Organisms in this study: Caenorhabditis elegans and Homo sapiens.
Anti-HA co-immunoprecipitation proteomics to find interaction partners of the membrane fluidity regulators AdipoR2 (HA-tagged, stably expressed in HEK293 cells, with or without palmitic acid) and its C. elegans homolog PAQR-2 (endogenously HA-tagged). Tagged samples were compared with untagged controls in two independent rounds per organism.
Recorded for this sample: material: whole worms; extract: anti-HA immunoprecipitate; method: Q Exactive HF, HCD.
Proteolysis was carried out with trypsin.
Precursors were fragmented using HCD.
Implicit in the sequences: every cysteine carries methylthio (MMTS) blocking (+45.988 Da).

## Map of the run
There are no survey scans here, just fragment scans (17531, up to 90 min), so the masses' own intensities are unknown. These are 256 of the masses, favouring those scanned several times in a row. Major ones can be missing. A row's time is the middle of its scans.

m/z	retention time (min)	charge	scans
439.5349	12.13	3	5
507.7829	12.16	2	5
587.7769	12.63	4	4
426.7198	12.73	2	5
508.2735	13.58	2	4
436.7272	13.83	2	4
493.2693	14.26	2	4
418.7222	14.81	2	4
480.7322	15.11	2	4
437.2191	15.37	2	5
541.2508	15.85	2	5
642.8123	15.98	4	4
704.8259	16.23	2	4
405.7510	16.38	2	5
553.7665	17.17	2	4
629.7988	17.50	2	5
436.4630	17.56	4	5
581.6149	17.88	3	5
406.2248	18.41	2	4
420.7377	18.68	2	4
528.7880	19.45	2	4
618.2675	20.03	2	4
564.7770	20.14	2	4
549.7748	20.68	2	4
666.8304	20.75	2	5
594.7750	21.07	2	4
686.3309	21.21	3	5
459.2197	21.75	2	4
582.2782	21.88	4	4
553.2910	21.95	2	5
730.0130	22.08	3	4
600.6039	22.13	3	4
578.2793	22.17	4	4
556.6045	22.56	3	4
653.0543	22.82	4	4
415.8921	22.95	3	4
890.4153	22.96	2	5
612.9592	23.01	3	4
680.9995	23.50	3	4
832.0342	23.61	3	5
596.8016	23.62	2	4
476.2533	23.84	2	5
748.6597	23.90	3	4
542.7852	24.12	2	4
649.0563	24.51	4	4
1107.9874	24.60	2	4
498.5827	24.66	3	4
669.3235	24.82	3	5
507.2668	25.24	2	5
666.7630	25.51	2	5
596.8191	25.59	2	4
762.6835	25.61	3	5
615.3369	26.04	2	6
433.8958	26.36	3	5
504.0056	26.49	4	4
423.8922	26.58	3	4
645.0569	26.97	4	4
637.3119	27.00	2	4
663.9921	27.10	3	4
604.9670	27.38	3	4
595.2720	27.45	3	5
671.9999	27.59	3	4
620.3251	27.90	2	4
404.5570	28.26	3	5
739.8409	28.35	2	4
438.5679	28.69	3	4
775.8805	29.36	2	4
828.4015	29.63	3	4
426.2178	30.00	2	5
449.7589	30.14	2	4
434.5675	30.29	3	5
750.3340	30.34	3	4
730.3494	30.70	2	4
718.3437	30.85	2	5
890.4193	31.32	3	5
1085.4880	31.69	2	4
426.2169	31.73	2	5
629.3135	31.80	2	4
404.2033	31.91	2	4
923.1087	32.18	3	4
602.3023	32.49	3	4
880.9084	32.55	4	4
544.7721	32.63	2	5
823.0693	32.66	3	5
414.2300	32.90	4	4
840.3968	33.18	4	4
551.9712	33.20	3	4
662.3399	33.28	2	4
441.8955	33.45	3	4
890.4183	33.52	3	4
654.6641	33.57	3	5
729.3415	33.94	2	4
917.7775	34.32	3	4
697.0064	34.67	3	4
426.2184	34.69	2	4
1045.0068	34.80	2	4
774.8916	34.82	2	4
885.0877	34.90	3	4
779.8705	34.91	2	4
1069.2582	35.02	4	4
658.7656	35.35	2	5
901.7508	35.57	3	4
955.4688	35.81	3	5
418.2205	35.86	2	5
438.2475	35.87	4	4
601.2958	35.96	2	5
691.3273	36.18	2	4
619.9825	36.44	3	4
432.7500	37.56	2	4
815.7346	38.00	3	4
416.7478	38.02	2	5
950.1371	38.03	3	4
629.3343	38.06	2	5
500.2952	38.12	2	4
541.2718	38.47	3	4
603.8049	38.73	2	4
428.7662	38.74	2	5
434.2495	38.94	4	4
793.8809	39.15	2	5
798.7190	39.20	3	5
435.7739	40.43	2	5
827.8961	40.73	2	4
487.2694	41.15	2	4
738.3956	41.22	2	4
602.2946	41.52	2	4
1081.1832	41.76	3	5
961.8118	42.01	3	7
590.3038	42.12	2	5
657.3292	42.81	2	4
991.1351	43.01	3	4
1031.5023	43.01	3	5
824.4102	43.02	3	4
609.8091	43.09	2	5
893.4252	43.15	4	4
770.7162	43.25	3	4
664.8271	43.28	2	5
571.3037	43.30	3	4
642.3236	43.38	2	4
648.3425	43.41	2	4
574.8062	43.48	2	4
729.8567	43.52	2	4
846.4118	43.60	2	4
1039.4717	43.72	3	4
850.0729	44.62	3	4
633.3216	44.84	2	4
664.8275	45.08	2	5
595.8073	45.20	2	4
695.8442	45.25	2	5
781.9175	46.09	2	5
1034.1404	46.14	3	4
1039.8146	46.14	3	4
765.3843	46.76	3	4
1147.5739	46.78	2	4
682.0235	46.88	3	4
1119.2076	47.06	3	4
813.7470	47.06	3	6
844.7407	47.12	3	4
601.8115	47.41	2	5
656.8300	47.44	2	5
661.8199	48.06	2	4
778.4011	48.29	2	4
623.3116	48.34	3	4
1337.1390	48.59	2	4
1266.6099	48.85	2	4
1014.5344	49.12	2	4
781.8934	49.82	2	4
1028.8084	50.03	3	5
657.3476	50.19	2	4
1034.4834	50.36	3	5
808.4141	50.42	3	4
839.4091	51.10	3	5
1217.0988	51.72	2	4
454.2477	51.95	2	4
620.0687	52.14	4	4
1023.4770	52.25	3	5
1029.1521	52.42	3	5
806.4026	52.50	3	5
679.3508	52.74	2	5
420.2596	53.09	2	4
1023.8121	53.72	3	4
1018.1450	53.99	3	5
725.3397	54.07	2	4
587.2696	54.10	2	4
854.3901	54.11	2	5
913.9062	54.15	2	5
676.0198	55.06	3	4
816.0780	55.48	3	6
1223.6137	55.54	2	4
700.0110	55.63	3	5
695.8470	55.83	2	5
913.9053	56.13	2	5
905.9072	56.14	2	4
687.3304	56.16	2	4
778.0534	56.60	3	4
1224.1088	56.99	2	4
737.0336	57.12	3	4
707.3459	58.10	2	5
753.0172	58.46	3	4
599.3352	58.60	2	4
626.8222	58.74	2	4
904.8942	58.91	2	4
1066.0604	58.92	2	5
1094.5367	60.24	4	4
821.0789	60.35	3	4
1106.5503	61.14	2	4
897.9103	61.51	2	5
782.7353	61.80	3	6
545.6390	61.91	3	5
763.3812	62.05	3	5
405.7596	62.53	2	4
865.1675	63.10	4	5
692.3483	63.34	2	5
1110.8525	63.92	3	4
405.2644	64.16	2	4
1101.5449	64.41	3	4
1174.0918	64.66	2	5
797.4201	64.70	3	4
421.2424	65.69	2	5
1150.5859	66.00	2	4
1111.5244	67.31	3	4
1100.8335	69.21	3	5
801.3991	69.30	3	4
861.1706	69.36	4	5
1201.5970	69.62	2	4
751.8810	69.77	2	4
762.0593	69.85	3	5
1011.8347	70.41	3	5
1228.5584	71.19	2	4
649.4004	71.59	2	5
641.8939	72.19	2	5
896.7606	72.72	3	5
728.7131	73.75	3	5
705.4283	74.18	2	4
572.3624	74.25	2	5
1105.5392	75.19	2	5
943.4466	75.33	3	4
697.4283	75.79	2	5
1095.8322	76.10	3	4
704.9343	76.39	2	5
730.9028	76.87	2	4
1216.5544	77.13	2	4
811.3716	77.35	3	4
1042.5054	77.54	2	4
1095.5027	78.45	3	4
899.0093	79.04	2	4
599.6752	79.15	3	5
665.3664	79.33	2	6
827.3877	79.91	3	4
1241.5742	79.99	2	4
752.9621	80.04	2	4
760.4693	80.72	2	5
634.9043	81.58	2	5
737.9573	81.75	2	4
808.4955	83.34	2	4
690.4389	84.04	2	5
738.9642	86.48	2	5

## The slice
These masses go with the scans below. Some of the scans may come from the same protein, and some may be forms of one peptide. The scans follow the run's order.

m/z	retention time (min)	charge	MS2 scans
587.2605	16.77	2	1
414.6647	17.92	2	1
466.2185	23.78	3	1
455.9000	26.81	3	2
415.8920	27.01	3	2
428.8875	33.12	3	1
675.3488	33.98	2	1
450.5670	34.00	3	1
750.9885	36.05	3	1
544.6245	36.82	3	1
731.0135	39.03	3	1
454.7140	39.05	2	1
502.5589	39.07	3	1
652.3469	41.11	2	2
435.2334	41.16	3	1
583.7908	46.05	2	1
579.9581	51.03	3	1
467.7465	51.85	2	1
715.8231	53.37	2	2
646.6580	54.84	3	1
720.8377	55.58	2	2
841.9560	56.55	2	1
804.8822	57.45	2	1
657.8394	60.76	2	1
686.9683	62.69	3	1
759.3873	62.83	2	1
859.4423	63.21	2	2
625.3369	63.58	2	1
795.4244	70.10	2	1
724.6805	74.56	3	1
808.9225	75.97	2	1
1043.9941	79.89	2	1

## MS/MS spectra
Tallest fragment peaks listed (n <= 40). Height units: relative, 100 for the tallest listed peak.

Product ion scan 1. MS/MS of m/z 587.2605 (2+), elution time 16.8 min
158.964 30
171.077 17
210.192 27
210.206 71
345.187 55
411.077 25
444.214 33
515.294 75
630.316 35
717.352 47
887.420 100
Match: unassigned

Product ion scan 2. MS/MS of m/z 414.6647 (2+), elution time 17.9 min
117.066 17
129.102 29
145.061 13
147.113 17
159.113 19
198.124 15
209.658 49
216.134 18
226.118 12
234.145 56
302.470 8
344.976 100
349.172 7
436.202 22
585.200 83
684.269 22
Match: GSVCSDSK
Match confidence: secure, 99%
From: Elongation factor 1-alpha (eef-1A.1, P53013, Caenorhabditis elegans)
Fragment ions: {"a2": 117.066, "y1-H2O": 129.102, "b2": 145.061, "y1": 147.113, "a3": 216.134, "b3-H2O": 226.118, "y2": 234.145, "y3": 349.172, "y4": 436.202, "y5": 585.200, "y6": 684.269}

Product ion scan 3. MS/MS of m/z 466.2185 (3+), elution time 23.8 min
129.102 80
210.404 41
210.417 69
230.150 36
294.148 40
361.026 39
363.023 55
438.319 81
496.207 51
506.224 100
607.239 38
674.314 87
Match: KFDDPAVQSDM[Oxidation]K
Match confidence: probable, 90%
From: Heat shock protein hsp-1 (hsp-1, P09446, Caenorhabditis elegans)
Fragment ions: {"y1-H2O": 129.102, "y2-CH4SO": 230.150, "y2": 294.148, "y4": 496.207, "b4": 506.224, "y5-NH3": 607.239, "b6": 674.314}

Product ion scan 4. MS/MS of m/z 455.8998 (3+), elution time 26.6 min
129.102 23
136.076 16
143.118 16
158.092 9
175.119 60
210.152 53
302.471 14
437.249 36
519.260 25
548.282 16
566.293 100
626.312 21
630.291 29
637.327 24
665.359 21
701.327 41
Match: KPM[Oxidation]EQAVEYVR
Match confidence: secure, 99%
From: Alcohol dehydrogenase 1 (adh-1, Q17334, Caenorhabditis elegans)
Fragment ions: {"imm(Y)": 136.076, "y1-NH3": 158.092, "y1": 175.119, "y3": 437.249, "y4-H2O": 548.282, "y4": 566.293, "b5": 630.291, "b6-CH4SO": 637.327, "y5": 665.359, "b6": 701.327}

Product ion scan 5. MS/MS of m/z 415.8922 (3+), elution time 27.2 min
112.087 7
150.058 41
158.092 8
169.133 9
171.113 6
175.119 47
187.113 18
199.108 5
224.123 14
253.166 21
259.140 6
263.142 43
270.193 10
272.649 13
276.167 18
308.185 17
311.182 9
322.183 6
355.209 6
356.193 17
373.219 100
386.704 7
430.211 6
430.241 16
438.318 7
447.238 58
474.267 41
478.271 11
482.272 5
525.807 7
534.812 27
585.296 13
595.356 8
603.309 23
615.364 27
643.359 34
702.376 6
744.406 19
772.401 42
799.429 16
Match: MQGKVVEIGER
Match confidence: probable, 90%
From: Nuclear receptor NHR-102 (Q86PJ7, Caenorhabditis elegans)
Fragment ions: {"imm(R-NH3)": 112.087, "y1-NH3": 158.092, "y1": 175.119, "b5^2": 272.649, "b6^2": 322.183, "b7^2": 386.704, "y4": 474.267, "y5-H2O": 585.296, "y5": 603.309, "a6": 615.364, "b6": 643.359, "y6": 702.376, "a7": 744.406, "b7": 772.401}

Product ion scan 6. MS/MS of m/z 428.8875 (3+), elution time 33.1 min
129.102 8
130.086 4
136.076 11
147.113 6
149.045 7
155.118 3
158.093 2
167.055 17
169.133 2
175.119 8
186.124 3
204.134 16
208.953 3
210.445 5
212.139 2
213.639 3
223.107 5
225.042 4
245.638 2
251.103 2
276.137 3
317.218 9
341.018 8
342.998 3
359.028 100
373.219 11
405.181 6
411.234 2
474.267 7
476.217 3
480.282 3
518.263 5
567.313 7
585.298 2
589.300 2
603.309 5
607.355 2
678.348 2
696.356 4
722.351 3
Match: M[Oxidation]KEIAESYLGK
Match confidence: secure, 99%
From: Heat shock 70 kDa protein C (hsp-3, P27420, Caenorhabditis elegans)
Fragment ions: {"y1-H2O": 129.102, "y1-NH3": 130.086, "imm(Y)": 136.076, "y1": 147.113, "y2-H2O": 186.124, "y2": 204.134, "b2-CH4SO": 212.139, "b2": 276.137, "y3": 317.218, "b3": 405.181, "y4": 480.282, "b4": 518.263, "y5": 567.313, "b5": 589.300, "y6-H2O": 678.348, "y6": 696.356}

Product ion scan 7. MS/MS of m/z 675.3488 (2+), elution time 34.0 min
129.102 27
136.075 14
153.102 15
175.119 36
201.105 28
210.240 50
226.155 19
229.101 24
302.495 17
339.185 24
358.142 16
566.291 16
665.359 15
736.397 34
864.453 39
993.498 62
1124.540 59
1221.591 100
Compared with scan 4, the neutral mass is about 15.99 Da lighter. The peaks in common include that scan's y1, y4 and y5.
Match: KPMEQAVEYVR
Match confidence: secure, 99%
From: Alcohol dehydrogenase 1 (adh-1, Q17334, Caenorhabditis elegans)
Fragment ions: {"imm(Y)": 136.075, "y1": 175.119, "internal PM-CO": 201.105, "b2": 226.155, "internal PM": 229.101, "b3-H2O": 339.185, "internal PME": 358.142, "y4": 566.291, "y5": 665.359, "y6": 736.397, "y7": 864.453, "y8": 993.498, "y9": 1124.540, "y10": 1221.591}

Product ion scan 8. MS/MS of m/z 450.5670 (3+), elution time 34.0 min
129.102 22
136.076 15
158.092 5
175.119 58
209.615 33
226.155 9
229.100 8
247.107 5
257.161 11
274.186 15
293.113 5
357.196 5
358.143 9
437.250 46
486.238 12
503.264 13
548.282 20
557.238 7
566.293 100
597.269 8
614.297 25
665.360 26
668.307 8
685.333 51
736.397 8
The same neutral mass as scan 7, at another charge and at about the same time. Recurring here: that scan's b2, y1, y4, y5 and y6.
Match: KPMEQAVEYVR
Match confidence: secure, 99%
From: Alcohol dehydrogenase 1 (adh-1, Q17334, Caenorhabditis elegans)
Fragment ions: {"imm(Y)": 136.076, "y1-NH3": 158.092, "y1": 175.119, "b2": 226.155, "internal PM": 229.100, "y2-NH3": 257.161, "y2": 274.186, "internal EY": 293.113, "b3": 357.196, "internal PME": 358.143, "y3": 437.250, "b4": 486.238, "y4-H2O": 548.282, "internal PMEQA": 557.238, "y4": 566.293, "b5-NH3": 597.269, "b5": 614.297, "y5": 665.360, "b6-NH3": 668.307, "b6": 685.333, "y6": 736.397}

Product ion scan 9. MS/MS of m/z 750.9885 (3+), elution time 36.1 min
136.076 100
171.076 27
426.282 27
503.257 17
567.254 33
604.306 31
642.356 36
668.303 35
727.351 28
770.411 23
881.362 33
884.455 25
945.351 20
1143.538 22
Match: RGVITDQNSDGYCQTGTM[Oxidation]SR
Match confidence: probable, 90%
From: Desmoplakin (DSP, P15924, Homo sapiens)
Fragment ions: {"imm(Y)": 136.076, "b4": 426.282, "y5-CH4SO": 503.257, "y5": 567.254, "y6-CH4SO": 604.306, "b6": 642.356, "y6": 668.303, "b7": 770.411, "y8-CH4SO": 881.362, "b8": 884.455, "y8": 945.351, "b11": 1143.538}

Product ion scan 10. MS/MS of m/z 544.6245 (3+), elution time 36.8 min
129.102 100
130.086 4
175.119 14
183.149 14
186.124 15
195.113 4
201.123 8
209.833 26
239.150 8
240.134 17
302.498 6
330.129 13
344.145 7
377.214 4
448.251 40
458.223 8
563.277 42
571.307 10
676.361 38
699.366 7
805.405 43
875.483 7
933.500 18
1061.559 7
Match: KVDDIQKEIDATTR
Match confidence: secure, 99%
From: Myosin-1 (myo-1, P02567, Caenorhabditis elegans)
Fragment ions: {"y1": 175.119, "internal VDD": 330.129, "internal DDI": 344.145, "y3": 377.214, "y4": 448.251, "b4": 458.223, "y5": 563.277, "b5": 571.307, "y6": 676.361, "b6": 699.366, "y7": 805.405, "y8": 933.500, "y9": 1061.559}

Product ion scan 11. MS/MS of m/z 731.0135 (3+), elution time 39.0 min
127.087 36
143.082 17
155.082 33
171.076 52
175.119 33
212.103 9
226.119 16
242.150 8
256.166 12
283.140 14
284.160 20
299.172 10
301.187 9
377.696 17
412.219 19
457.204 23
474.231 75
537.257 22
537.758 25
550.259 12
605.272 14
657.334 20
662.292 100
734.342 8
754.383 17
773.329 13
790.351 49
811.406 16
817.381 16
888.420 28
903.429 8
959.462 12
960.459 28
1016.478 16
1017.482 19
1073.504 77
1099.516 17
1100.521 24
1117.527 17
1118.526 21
Match: GASGPAGPP[Oxidation]GAQGPP[Oxidation]GLQGMP[Oxidation]GER
Match confidence: outside chance, 30%
From: Collagen alpha-1(II) chain (COL2A1, P02458, Homo sapiens), if the peptide is right
Fragment ions: {"internal GP-CO": 127.087, "internal P[Oxidation]G-CO": 143.082, "internal GP": 155.082, "internal P[Oxidation]G": 171.076, "y1": 175.119, "internal GPA": 226.119, "internal LQ": 242.150, "internal QGP": 283.140, "internal P[Oxidation]GL": 284.160, "internal GLQ": 299.172, "internal P[Oxidation]GLQ": 412.219, "y4-NH3": 457.204, "y4": 474.231, "y10^2": 537.257, "y10^2 13C": 537.758, "y5": 605.272, "y6": 662.292, "y7-NH3": 773.329, "y7": 790.351, "y8": 903.429, "y9": 960.459, "y10": 1073.504, "b14-H2O": 1100.521, "b14": 1118.526}

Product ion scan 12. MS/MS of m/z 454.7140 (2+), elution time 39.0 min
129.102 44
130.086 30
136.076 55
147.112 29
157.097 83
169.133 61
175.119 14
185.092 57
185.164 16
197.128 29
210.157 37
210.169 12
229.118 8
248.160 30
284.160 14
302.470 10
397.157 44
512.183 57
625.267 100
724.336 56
Match: SPVIDCTK
Match confidence: secure, 99%
From: Large ribosomal subunit protein uL15 (rpl-27a, Q9BKU5, Caenorhabditis elegans)
Fragment ions: {"y1-H2O": 129.102, "y1-NH3": 130.086, "y1": 147.112, "a2": 157.097, "internal PV-CO": 169.133, "b2": 185.092, "internal PV": 197.128, "internal ID": 229.118, "y2": 248.160, "b3": 284.160, "y3": 397.157, "y4": 512.183, "y5": 625.267, "y6": 724.336}

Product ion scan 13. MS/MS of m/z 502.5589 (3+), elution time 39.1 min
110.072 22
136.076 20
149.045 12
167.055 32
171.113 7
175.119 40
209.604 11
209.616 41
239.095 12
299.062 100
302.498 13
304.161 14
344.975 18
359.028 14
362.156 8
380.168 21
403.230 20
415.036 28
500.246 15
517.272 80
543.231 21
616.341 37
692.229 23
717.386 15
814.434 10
Match: NQHYCPTVNVER
Match confidence: secure, 99%
From: Large ribosomal subunit protein uL15 (rpl-27a, Q9BKU5, Caenorhabditis elegans)
Fragment ions: {"imm(H)": 110.072, "imm(Y)": 136.076, "y1": 175.119, "y2": 304.161, "b3-H2O": 362.156, "b3": 380.168, "y3": 403.230, "y4-NH3": 500.246, "y4": 517.272, "b4": 543.231, "y5": 616.341, "b5": 692.229, "y6": 717.386, "y7": 814.434}

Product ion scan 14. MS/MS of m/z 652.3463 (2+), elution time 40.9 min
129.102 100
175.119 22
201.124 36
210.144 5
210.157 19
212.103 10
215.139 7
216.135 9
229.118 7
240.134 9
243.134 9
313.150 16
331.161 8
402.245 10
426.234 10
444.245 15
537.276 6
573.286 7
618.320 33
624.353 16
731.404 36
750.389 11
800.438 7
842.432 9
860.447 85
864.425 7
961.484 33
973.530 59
Match: SKVEELSNELR
Match confidence: probable, 95%
From: Protein bicaudal D homolog (bicd-1, V6CJ04, Caenorhabditis elegans)
Fragment ions: {"y1": 175.119, "b2": 216.135, "b4-H2O": 426.234, "b4": 444.245, "b5": 573.286, "y5": 618.320, "y6": 731.404, "y7-H2O": 842.432, "y7": 860.447}

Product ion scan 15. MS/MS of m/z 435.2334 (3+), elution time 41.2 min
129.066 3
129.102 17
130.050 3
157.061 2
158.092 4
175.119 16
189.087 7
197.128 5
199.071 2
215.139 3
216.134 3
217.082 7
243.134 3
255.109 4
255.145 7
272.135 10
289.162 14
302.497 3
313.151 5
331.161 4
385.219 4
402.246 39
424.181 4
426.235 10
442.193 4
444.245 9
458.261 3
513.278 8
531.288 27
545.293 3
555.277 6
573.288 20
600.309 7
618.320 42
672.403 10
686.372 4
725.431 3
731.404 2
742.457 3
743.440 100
The same neutral mass as scan 14, at another charge and at about the same time. Recurring here: scan 14's b2, b4, b5, y1, y5 and y6.
Match: SKVEELSNELR
Match confidence: favoured, 70%
Runners-up: SKVEELSENLR, outside chance, 30%
From: Protein bicaudal D homolog (bicd-1, V6CJ04, Caenorhabditis elegans), if the peptide is right
Fragment ions (best match): {"y1-NH3": 158.092, "y1": 175.119, "b2": 216.134, "b4-H2O": 426.235, "b4": 444.245, "y4-H2O": 513.278, "y4": 531.288, "a5": 545.293, "b5-H2O": 555.277, "b5": 573.288, "y5-H2O": 600.309, "y5": 618.320, "b6": 686.372, "y6": 731.404}

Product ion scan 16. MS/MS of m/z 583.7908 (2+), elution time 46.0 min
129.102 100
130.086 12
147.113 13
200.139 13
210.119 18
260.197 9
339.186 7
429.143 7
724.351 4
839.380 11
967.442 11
Match: AKQDMACLLK
Match confidence: secure, 99%
Fragment ions: {"y1-H2O": 129.102, "y1-NH3": 130.086, "y1": 147.113, "b2": 200.139, "y2": 260.197, "y6": 724.351, "y7": 839.380, "y8": 967.442}

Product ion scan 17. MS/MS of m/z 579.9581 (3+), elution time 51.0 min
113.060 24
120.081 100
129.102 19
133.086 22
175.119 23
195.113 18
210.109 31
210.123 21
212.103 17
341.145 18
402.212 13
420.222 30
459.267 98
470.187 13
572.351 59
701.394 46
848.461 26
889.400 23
Match: KYQPNEEFEIGNLR isolated at M+1
Match confidence: probable, 90%
From: Abnormal cell migration protein 18-like fibronectin type I domain-containing protein (CELE_R05A10.1, H2L2J0, Caenorhabditis elegans)
Fragment ions: {"imm(F)": 120.081, "y1": 175.119, "internal PN": 212.103, "internal PNE": 341.145, "b3-H2O": 402.212, "b3": 420.222, "y4": 459.267, "internal PNEE": 470.187, "y5": 572.351, "y6": 701.394, "y7": 848.461, "b7": 889.400}

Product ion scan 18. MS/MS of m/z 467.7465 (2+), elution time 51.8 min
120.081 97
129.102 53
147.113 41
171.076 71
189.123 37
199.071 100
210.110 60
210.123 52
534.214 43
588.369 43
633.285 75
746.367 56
Match: KAGGACVLVA
Match confidence: probable, 90%
From: Large ribosomal subunit protein uL15 (rpl-27a, Q9BKU5, Caenorhabditis elegans)
Fragment ions: {"y2": 189.123, "b6": 534.214, "b7": 633.285, "b8": 746.367}

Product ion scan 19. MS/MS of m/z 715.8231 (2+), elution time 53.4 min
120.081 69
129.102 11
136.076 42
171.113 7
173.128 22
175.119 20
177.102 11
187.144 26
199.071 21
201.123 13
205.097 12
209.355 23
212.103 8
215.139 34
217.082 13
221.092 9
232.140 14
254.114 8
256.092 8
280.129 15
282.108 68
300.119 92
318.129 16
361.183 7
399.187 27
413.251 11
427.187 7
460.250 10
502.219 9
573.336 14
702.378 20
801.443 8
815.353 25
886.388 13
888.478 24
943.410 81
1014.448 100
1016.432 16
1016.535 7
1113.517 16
Match: DTTVAGAVTQCYR
Match confidence: secure, 99%
From: Large ribosomal subunit protein eL20 (rpl-18A, O44480, Caenorhabditis elegans)
Fragment ions: {"imm(Y)": 136.076, "internal VA": 171.113, "internal TV-CO": 173.128, "y1": 175.119, "b2-H2O": 199.071, "internal TV": 201.123, "b2": 217.082, "b3-H2O": 300.119, "b3": 318.129, "b4-H2O": 399.187, "y6": 815.353, "y7": 886.388, "y8": 943.410, "y9": 1014.448, "y10": 1113.517}

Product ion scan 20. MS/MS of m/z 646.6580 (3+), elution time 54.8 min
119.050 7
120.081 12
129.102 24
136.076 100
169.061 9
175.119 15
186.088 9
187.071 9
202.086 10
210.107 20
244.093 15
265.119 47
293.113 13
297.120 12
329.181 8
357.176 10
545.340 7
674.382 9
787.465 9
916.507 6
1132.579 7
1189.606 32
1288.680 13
Match: YEGEGLVGSEELEELKR isolated at M+1
Match confidence: secure, 99%
From: Myosin-1 (myo-1, P02567, Caenorhabditis elegans)
Fragment ions: {"imm(Y)": 136.076, "internal EG-H2O": 169.061, "y1": 175.119, "internal EG": 187.071, "internal GEG": 244.093, "a2": 265.119, "b2": 293.113, "y5-NH3^2": 329.181, "internal GEGL": 357.176, "y4": 545.340, "y5": 674.382, "y6": 787.465, "y7": 916.507, "y9": 1132.579, "y10": 1189.606, "y11": 1288.680}

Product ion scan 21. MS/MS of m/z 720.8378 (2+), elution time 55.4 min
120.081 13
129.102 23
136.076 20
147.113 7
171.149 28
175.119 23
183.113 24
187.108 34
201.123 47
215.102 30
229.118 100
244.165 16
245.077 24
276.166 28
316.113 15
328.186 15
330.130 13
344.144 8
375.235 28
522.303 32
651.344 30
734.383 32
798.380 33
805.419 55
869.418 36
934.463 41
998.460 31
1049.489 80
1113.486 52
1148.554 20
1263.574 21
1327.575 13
Match: LDVDEAM[Oxidation]EFVTR
Match confidence: secure, 99%
From: Alcohol dehydrogenase 1 (adh-1, Q17334, Caenorhabditis elegans)
Fragment ions: {"imm(F)": 120.081, "y1": 175.119, "internal DV-CO": 187.108, "a2": 201.123, "internal DV": 215.102, "b2": 229.118, "internal DE": 245.077, "y2": 276.166, "internal DEA": 316.113, "b3": 328.186, "internal DVD": 330.130, "internal VDE": 344.144, "y3": 375.235, "y4": 522.303, "y5": 651.344, "y6-CH4SO": 734.383, "y6": 798.380, "y7-CH4SO": 805.419, "y7": 869.418, "y8-CH4SO": 934.463, "y8": 998.460, "y9-CH4SO": 1049.489, "y9": 1113.486, "y10-CH4SO": 1148.554, "y11": 1327.575}

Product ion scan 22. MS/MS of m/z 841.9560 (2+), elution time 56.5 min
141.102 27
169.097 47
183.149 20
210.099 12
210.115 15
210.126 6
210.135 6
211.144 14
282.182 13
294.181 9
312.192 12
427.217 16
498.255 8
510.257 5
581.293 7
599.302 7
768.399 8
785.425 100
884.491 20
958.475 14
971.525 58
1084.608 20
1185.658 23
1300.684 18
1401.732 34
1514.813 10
Match: APITDTLSVPLSQQGR
Match confidence: secure, 99%
From: NADH dehydrogenase [ubiquinone] iron-sulfur protein 5 (nduf-5, Q9N3D9, Caenorhabditis elegans)
Fragment ions: {"a2": 141.102, "b2": 169.097, "internal PI-CO": 183.149, "internal PI": 211.144, "b3": 282.182, "internal PIT-H2O": 294.181, "internal PIT": 312.192, "internal PITD": 427.217, "b5": 498.255, "b6-H2O": 581.293, "b6": 599.302, "y7-NH3": 768.399, "y7": 785.425, "y8": 884.491, "y9": 971.525, "y10": 1084.608, "y11": 1185.658, "y12": 1300.684, "y13": 1401.732, "y14": 1514.813}

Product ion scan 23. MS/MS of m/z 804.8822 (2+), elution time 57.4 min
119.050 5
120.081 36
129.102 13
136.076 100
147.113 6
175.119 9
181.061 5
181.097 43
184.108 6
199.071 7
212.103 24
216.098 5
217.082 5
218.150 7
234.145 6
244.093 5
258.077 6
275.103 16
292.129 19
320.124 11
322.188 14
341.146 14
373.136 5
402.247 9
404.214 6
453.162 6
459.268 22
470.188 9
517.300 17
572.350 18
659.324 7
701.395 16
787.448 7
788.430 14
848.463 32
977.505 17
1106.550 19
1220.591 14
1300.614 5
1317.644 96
Match: YQPNEEFEIGNLR
Match confidence: secure, 99%
From: Abnormal cell migration protein 18-like fibronectin type I domain-containing protein (CELE_R05A10.1, H2L2J0, Caenorhabditis elegans)
Fragment ions: {"imm(F)": 120.081, "imm(Y)": 136.076, "y1": 175.119, "internal PN-CO": 184.108, "internal PN": 212.103, "internal NE-CO": 216.098, "internal NE": 244.093, "b2-NH3": 275.103, "b2": 292.129, "internal PNE": 341.146, "internal NEE": 373.136, "y3": 402.247, "y4": 459.268, "internal PNEE": 470.188, "y5": 572.350, "y11^2": 659.324, "y6": 701.395, "y7": 848.463, "y8": 977.505, "y9": 1106.550, "y10": 1220.591, "y11-NH3": 1300.614, "y11": 1317.644}

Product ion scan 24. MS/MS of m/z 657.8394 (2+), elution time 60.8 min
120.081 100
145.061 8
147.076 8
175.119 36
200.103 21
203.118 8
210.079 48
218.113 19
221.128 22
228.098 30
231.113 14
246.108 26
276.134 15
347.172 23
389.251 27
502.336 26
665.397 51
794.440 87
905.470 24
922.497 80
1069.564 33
Match: SGTFQEYLTIR
Match confidence: secure, 99%
From: Alcohol dehydrogenase 1 (adh-1, Q17334, Caenorhabditis elegans)
Fragment ions: {"imm(F)": 120.081, "b2": 145.061, "y1": 175.119, "a3": 218.113, "b3-H2O": 228.098, "b3": 246.108, "internal FQ": 276.134, "y3": 389.251, "y4": 502.336, "y5": 665.397, "y6": 794.440, "y7-NH3": 905.470, "y7": 922.497, "y8": 1069.564}

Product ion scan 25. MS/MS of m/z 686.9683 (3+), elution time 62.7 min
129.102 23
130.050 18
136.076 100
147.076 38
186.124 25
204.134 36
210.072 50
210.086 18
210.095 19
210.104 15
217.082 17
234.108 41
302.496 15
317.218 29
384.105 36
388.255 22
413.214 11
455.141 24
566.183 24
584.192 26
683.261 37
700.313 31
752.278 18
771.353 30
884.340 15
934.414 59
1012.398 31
Match: EDHSDVSNQLYACYAIGK
Match confidence: secure, 99%
From: V-type proton ATPase subunit B 1 (vha-12, Q19626, Caenorhabditis elegans)
Fragment ions: {"y1-H2O": 129.102, "imm(Y)": 136.076, "y2-H2O": 186.124, "y2": 204.134, "a2": 217.082, "y3": 317.218, "internal YAC": 384.105, "y4": 388.255, "internal ACYA": 455.141, "b5-H2O": 566.183, "b5": 584.192, "b6": 683.261, "y6": 700.313, "b7-H2O": 752.278, "y7": 771.353, "b8": 884.340, "y8": 934.414, "b9": 1012.398}

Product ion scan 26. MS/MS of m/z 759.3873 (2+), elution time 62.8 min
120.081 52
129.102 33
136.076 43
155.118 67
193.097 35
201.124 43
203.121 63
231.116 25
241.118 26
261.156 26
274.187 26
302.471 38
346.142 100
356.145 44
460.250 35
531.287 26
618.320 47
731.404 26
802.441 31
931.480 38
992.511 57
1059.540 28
Match: VMDLQEALSAAQNK
Match confidence: secure, 99%
From: Myosin-1 (myo-1, P02567, Caenorhabditis elegans)
Fragment ions: {"y1-H2O": 129.102, "internal LS": 201.124, "a2": 203.121, "b2": 231.116, "y2": 261.156, "b3": 346.142, "y4": 460.250, "y5": 531.287, "y6": 618.320, "y7": 731.404, "y8": 802.441, "y9": 931.480, "y10": 1059.540}

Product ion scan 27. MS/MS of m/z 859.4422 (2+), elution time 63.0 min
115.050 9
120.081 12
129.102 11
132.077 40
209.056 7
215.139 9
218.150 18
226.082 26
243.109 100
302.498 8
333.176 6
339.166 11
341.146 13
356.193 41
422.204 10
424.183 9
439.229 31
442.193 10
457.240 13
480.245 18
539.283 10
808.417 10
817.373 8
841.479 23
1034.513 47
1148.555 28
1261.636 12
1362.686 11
Match: NQLTINPENTIFDAK
Match confidence: secure, 99%
From: Heat shock 70 kDa protein C (hsp-3, P27420, Caenorhabditis elegans) (or a close relative)
Fragment ions: {"imm(F)": 120.081, "y1-H2O": 129.102, "internal LT": 215.139, "y2": 218.150, "b2-NH3": 226.082, "b2": 243.109, "y3": 333.176, "b3-NH3": 339.166, "internal NPE": 341.146, "b3": 356.193, "b4-H2O": 439.229, "internal PENT": 442.193, "b4": 457.240, "y4": 480.245, "y7": 808.417, "y9": 1034.513, "y10": 1148.555, "y11": 1261.636, "y12": 1362.686}

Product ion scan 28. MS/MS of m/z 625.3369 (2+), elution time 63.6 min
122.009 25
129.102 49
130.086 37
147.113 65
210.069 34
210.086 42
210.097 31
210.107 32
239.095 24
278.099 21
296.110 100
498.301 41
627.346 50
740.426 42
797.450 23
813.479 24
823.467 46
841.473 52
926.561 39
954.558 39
Match: RILDELTLCK
Match confidence: secure, 99%
Fragment ions: {"y1-H2O": 129.102, "y1-NH3": 130.086, "y1": 147.113, "y2-H2O": 278.099, "y2": 296.110, "b4": 498.301, "b5": 627.346, "b6": 740.426, "a7": 813.479, "b7-H2O": 823.467, "b7": 841.473, "a8": 926.561, "b8": 954.558}

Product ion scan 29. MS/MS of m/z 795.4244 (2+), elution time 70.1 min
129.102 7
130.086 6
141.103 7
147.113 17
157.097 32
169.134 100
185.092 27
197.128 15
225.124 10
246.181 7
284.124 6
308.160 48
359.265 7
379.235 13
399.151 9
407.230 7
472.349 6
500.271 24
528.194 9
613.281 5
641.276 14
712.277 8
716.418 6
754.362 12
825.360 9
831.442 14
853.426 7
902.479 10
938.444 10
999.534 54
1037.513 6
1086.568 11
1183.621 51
Match: [Gln->pyro-Glu]-QVPVPSPADDEILVK
Match confidence: secure, 99%
From: Alcohol dehydrogenase 1 (adh-1, Q17334, Caenorhabditis elegans)
Fragment ions: {"y1-H2O": 129.102, "y1-NH3": 130.086, "y1": 147.113, "internal PS-CO": 157.097, "internal VP-CO": 169.134, "internal PS": 185.092, "internal VP": 197.128, "y2": 246.181, "internal PAD": 284.124, "b3": 308.160, "y3": 359.265, "a4": 379.235, "internal PADD": 399.151, "b4": 407.230, "y4": 472.349, "y9^2": 500.271, "internal PADDE": 528.194, "internal PADDEI": 641.276, "y6": 716.418, "y7": 831.442, "y8": 902.479, "y9": 999.534, "y10": 1086.568, "y11": 1183.621}

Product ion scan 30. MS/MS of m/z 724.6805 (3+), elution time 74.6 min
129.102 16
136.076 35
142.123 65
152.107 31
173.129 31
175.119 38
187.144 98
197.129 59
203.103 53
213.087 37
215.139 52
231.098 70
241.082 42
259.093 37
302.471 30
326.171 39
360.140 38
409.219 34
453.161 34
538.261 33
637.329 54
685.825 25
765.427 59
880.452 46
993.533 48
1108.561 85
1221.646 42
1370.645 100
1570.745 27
Match: LTEEETVCLDLDKVEAYR
Match confidence: secure, 99%
From: Desmoplakin (DSP, P15924, Homo sapiens)
Fragment ions: {"imm(Y)": 136.076, "y1": 175.119, "a2": 187.144, "b2-H2O": 197.129, "internal TE-CO": 203.103, "internal TE-H2O": 213.087, "b2": 215.139, "internal TE": 231.098, "internal EE-H2O": 241.082, "internal EE": 259.093, "b3-H2O": 326.171, "internal TEE": 360.140, "y3": 409.219, "y4": 538.261, "y5": 637.329, "y11^2": 685.825, "y6": 765.427, "y7": 880.452, "y8": 993.533, "y9": 1108.561, "y10": 1221.646, "y11": 1370.645, "y13": 1570.745}

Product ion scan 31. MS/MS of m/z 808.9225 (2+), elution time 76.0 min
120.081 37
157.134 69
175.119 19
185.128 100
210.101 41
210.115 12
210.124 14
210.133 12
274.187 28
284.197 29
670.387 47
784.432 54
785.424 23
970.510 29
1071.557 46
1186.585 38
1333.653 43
Match: ALVFDTWNGPLEVR
Match confidence: secure, 99%
From: Alcohol dehydrogenase 1 (adh-1, Q17334, Caenorhabditis elegans)
Fragment ions: {"imm(F)": 120.081, "a2": 157.134, "y1": 175.119, "b2": 185.128, "y2": 274.187, "b3": 284.197, "y6": 670.387, "y7": 784.432, "y8": 970.510, "y9": 1071.557, "y10": 1186.585, "y11": 1333.653}

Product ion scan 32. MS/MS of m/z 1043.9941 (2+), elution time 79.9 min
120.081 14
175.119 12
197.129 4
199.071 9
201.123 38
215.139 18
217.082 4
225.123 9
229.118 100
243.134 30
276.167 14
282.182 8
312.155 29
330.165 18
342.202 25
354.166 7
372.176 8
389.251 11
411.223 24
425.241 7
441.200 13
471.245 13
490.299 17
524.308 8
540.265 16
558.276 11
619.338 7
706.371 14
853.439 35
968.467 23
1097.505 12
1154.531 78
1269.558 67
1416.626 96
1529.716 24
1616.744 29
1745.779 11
Match: VEIESLFDGEDFSETLTR
Match confidence: secure, 99%
From: Heat shock 70 kDa protein C (hsp-3, P27420, Caenorhabditis elegans)
Fragment ions: {"imm(F)": 120.081, "y1": 175.119, "internal TL-H2O": 197.129, "internal ES-H2O": 199.071, "a2": 201.123, "internal TL": 215.139, "internal ES": 217.082, "internal EI-H2O": 225.123, "b2": 229.118, "internal EI": 243.134, "y2": 276.167, "internal IES-H2O": 312.155, "internal IES": 330.165, "b3": 342.202, "internal EIE-H2O": 354.166, "internal EIE": 372.176, "y3": 389.251, "b4": 471.245, "y4": 490.299, "b5-H2O": 540.265, "b5": 558.276, "y5": 619.338, "y6": 706.371, "y7": 853.439, "y8": 968.467, "y9": 1097.505, "y10": 1154.531, "y11": 1269.558, "y12": 1416.626, "y13": 1529.716, "y14": 1616.744, "y15": 1745.779}

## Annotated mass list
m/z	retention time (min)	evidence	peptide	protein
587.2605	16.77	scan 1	unassigned	-
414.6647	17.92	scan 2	GSVCSDSK	eef-1A.1
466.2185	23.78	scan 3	KFDDPAVQSDM[Oxidation]K	hsp-1
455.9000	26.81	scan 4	KPM[Oxidation]EQAVEYVR	adh-1
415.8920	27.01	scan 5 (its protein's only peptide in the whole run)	MQGKVVEIGER	Nuclear receptor NHR-102 (Q86PJ7) (rests on one peptide)
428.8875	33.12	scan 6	M[Oxidation]KEIAESYLGK	hsp-3
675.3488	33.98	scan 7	KPMEQAVEYVR	adh-1
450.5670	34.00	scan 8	KPMEQAVEYVR	adh-1
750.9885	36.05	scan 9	RGVITDQNSDGYCQTGTM[Oxidation]SR	DSP
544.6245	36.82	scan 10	KVDDIQKEIDATTR	myo-1
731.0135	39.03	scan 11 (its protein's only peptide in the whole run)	GASGPAGPP[Oxidation]GAQGPP[Oxidation]GLQGMP[Oxidation]GER (only a guess)	COL2A1, if the peptide is right (rests on one peptide)
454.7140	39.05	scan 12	SPVIDCTK	rpl-27a
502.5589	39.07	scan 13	NQHYCPTVNVER	rpl-27a
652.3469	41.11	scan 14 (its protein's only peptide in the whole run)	SKVEELSNELR	bicd-1 (rests on one peptide)
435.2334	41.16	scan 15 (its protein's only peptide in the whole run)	SKVEELSNELR (uncertain)	bicd-1, if the peptide is right (rests on one peptide)
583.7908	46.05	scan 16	AKQDMACLLK	-
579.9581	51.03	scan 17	KYQPNEEFEIGNLR isolated at M+1	Abnormal cell migration protein 18-like fibronectin type I domain-containing protein (H2L2J0)
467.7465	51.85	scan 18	KAGGACVLVA	rpl-27a
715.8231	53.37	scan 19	DTTVAGAVTQCYR	rpl-18A
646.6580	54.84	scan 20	YEGEGLVGSEELEELKR isolated at M+1	myo-1
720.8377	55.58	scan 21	LDVDEAM[Oxidation]EFVTR	adh-1
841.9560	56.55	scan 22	APITDTLSVPLSQQGR	nduf-5
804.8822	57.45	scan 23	YQPNEEFEIGNLR	Abnormal cell migration protein 18-like fibronectin type I domain-containing protein (H2L2J0)
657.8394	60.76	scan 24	SGTFQEYLTIR	adh-1
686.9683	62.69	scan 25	EDHSDVSNQLYACYAIGK	vha-12
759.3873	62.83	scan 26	VMDLQEALSAAQNK	myo-1
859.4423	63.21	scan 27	NQLTINPENTIFDAK	hsp-3 (or a close relative)
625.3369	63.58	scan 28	RILDELTLCK	-
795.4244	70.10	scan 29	[Gln->pyro-Glu]-QVPVPSPADDEILVK	adh-1
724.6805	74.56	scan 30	LTEEETVCLDLDKVEAYR	DSP
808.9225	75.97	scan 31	ALVFDTWNGPLEVR	adh-1
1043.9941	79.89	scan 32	VEIESLFDGEDFSETLTR	hsp-3

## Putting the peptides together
- Scans 4, 7, 8, 21, 24, 29 and 31: 5 peptides of Alcohol dehydrogenase 1 (adh-1, Q17334, Caenorhabditis elegans). These scans cover residues 11-39, 125-135, 252-262 and 301-312 of its 349 residues.
- Scans 6, 27 and 32: 3 peptides of Heat shock 70 kDa protein C (hsp-3, P27420, Caenorhabditis elegans). These scans cover residues 88-102, 158-168 and 312-329 of its 661 residues. 1 of the peptides could also come from a close relative.
- Scans 9 and 30: 2 peptides of Desmoplakin (DSP, P15924, Homo sapiens). These scans cover residues 45-64 and 791-808 of its 2871 residues.
- Scans 10, 20 and 26: 3 peptides of Myosin-1 (myo-1, P02567, Caenorhabditis elegans). These scans cover residues 1382-1398, 1404-1417 and 1466-1479 of its 1938 residues.
- Scans 12, 13 and 18: 3 peptides of Large ribosomal subunit protein uL15 (rpl-27a, Q9BKU5, Caenorhabditis elegans). These scans cover residues 66-77, 95-102 and 136-145 of its 145 residues.
- Scans 17 and 23: 2 peptides of Abnormal cell migration protein 18-like fibronectin type I domain-containing protein (CELE_R05A10.1, H2L2J0, Caenorhabditis elegans). These scans cover residues 56-69 of its 331 residues.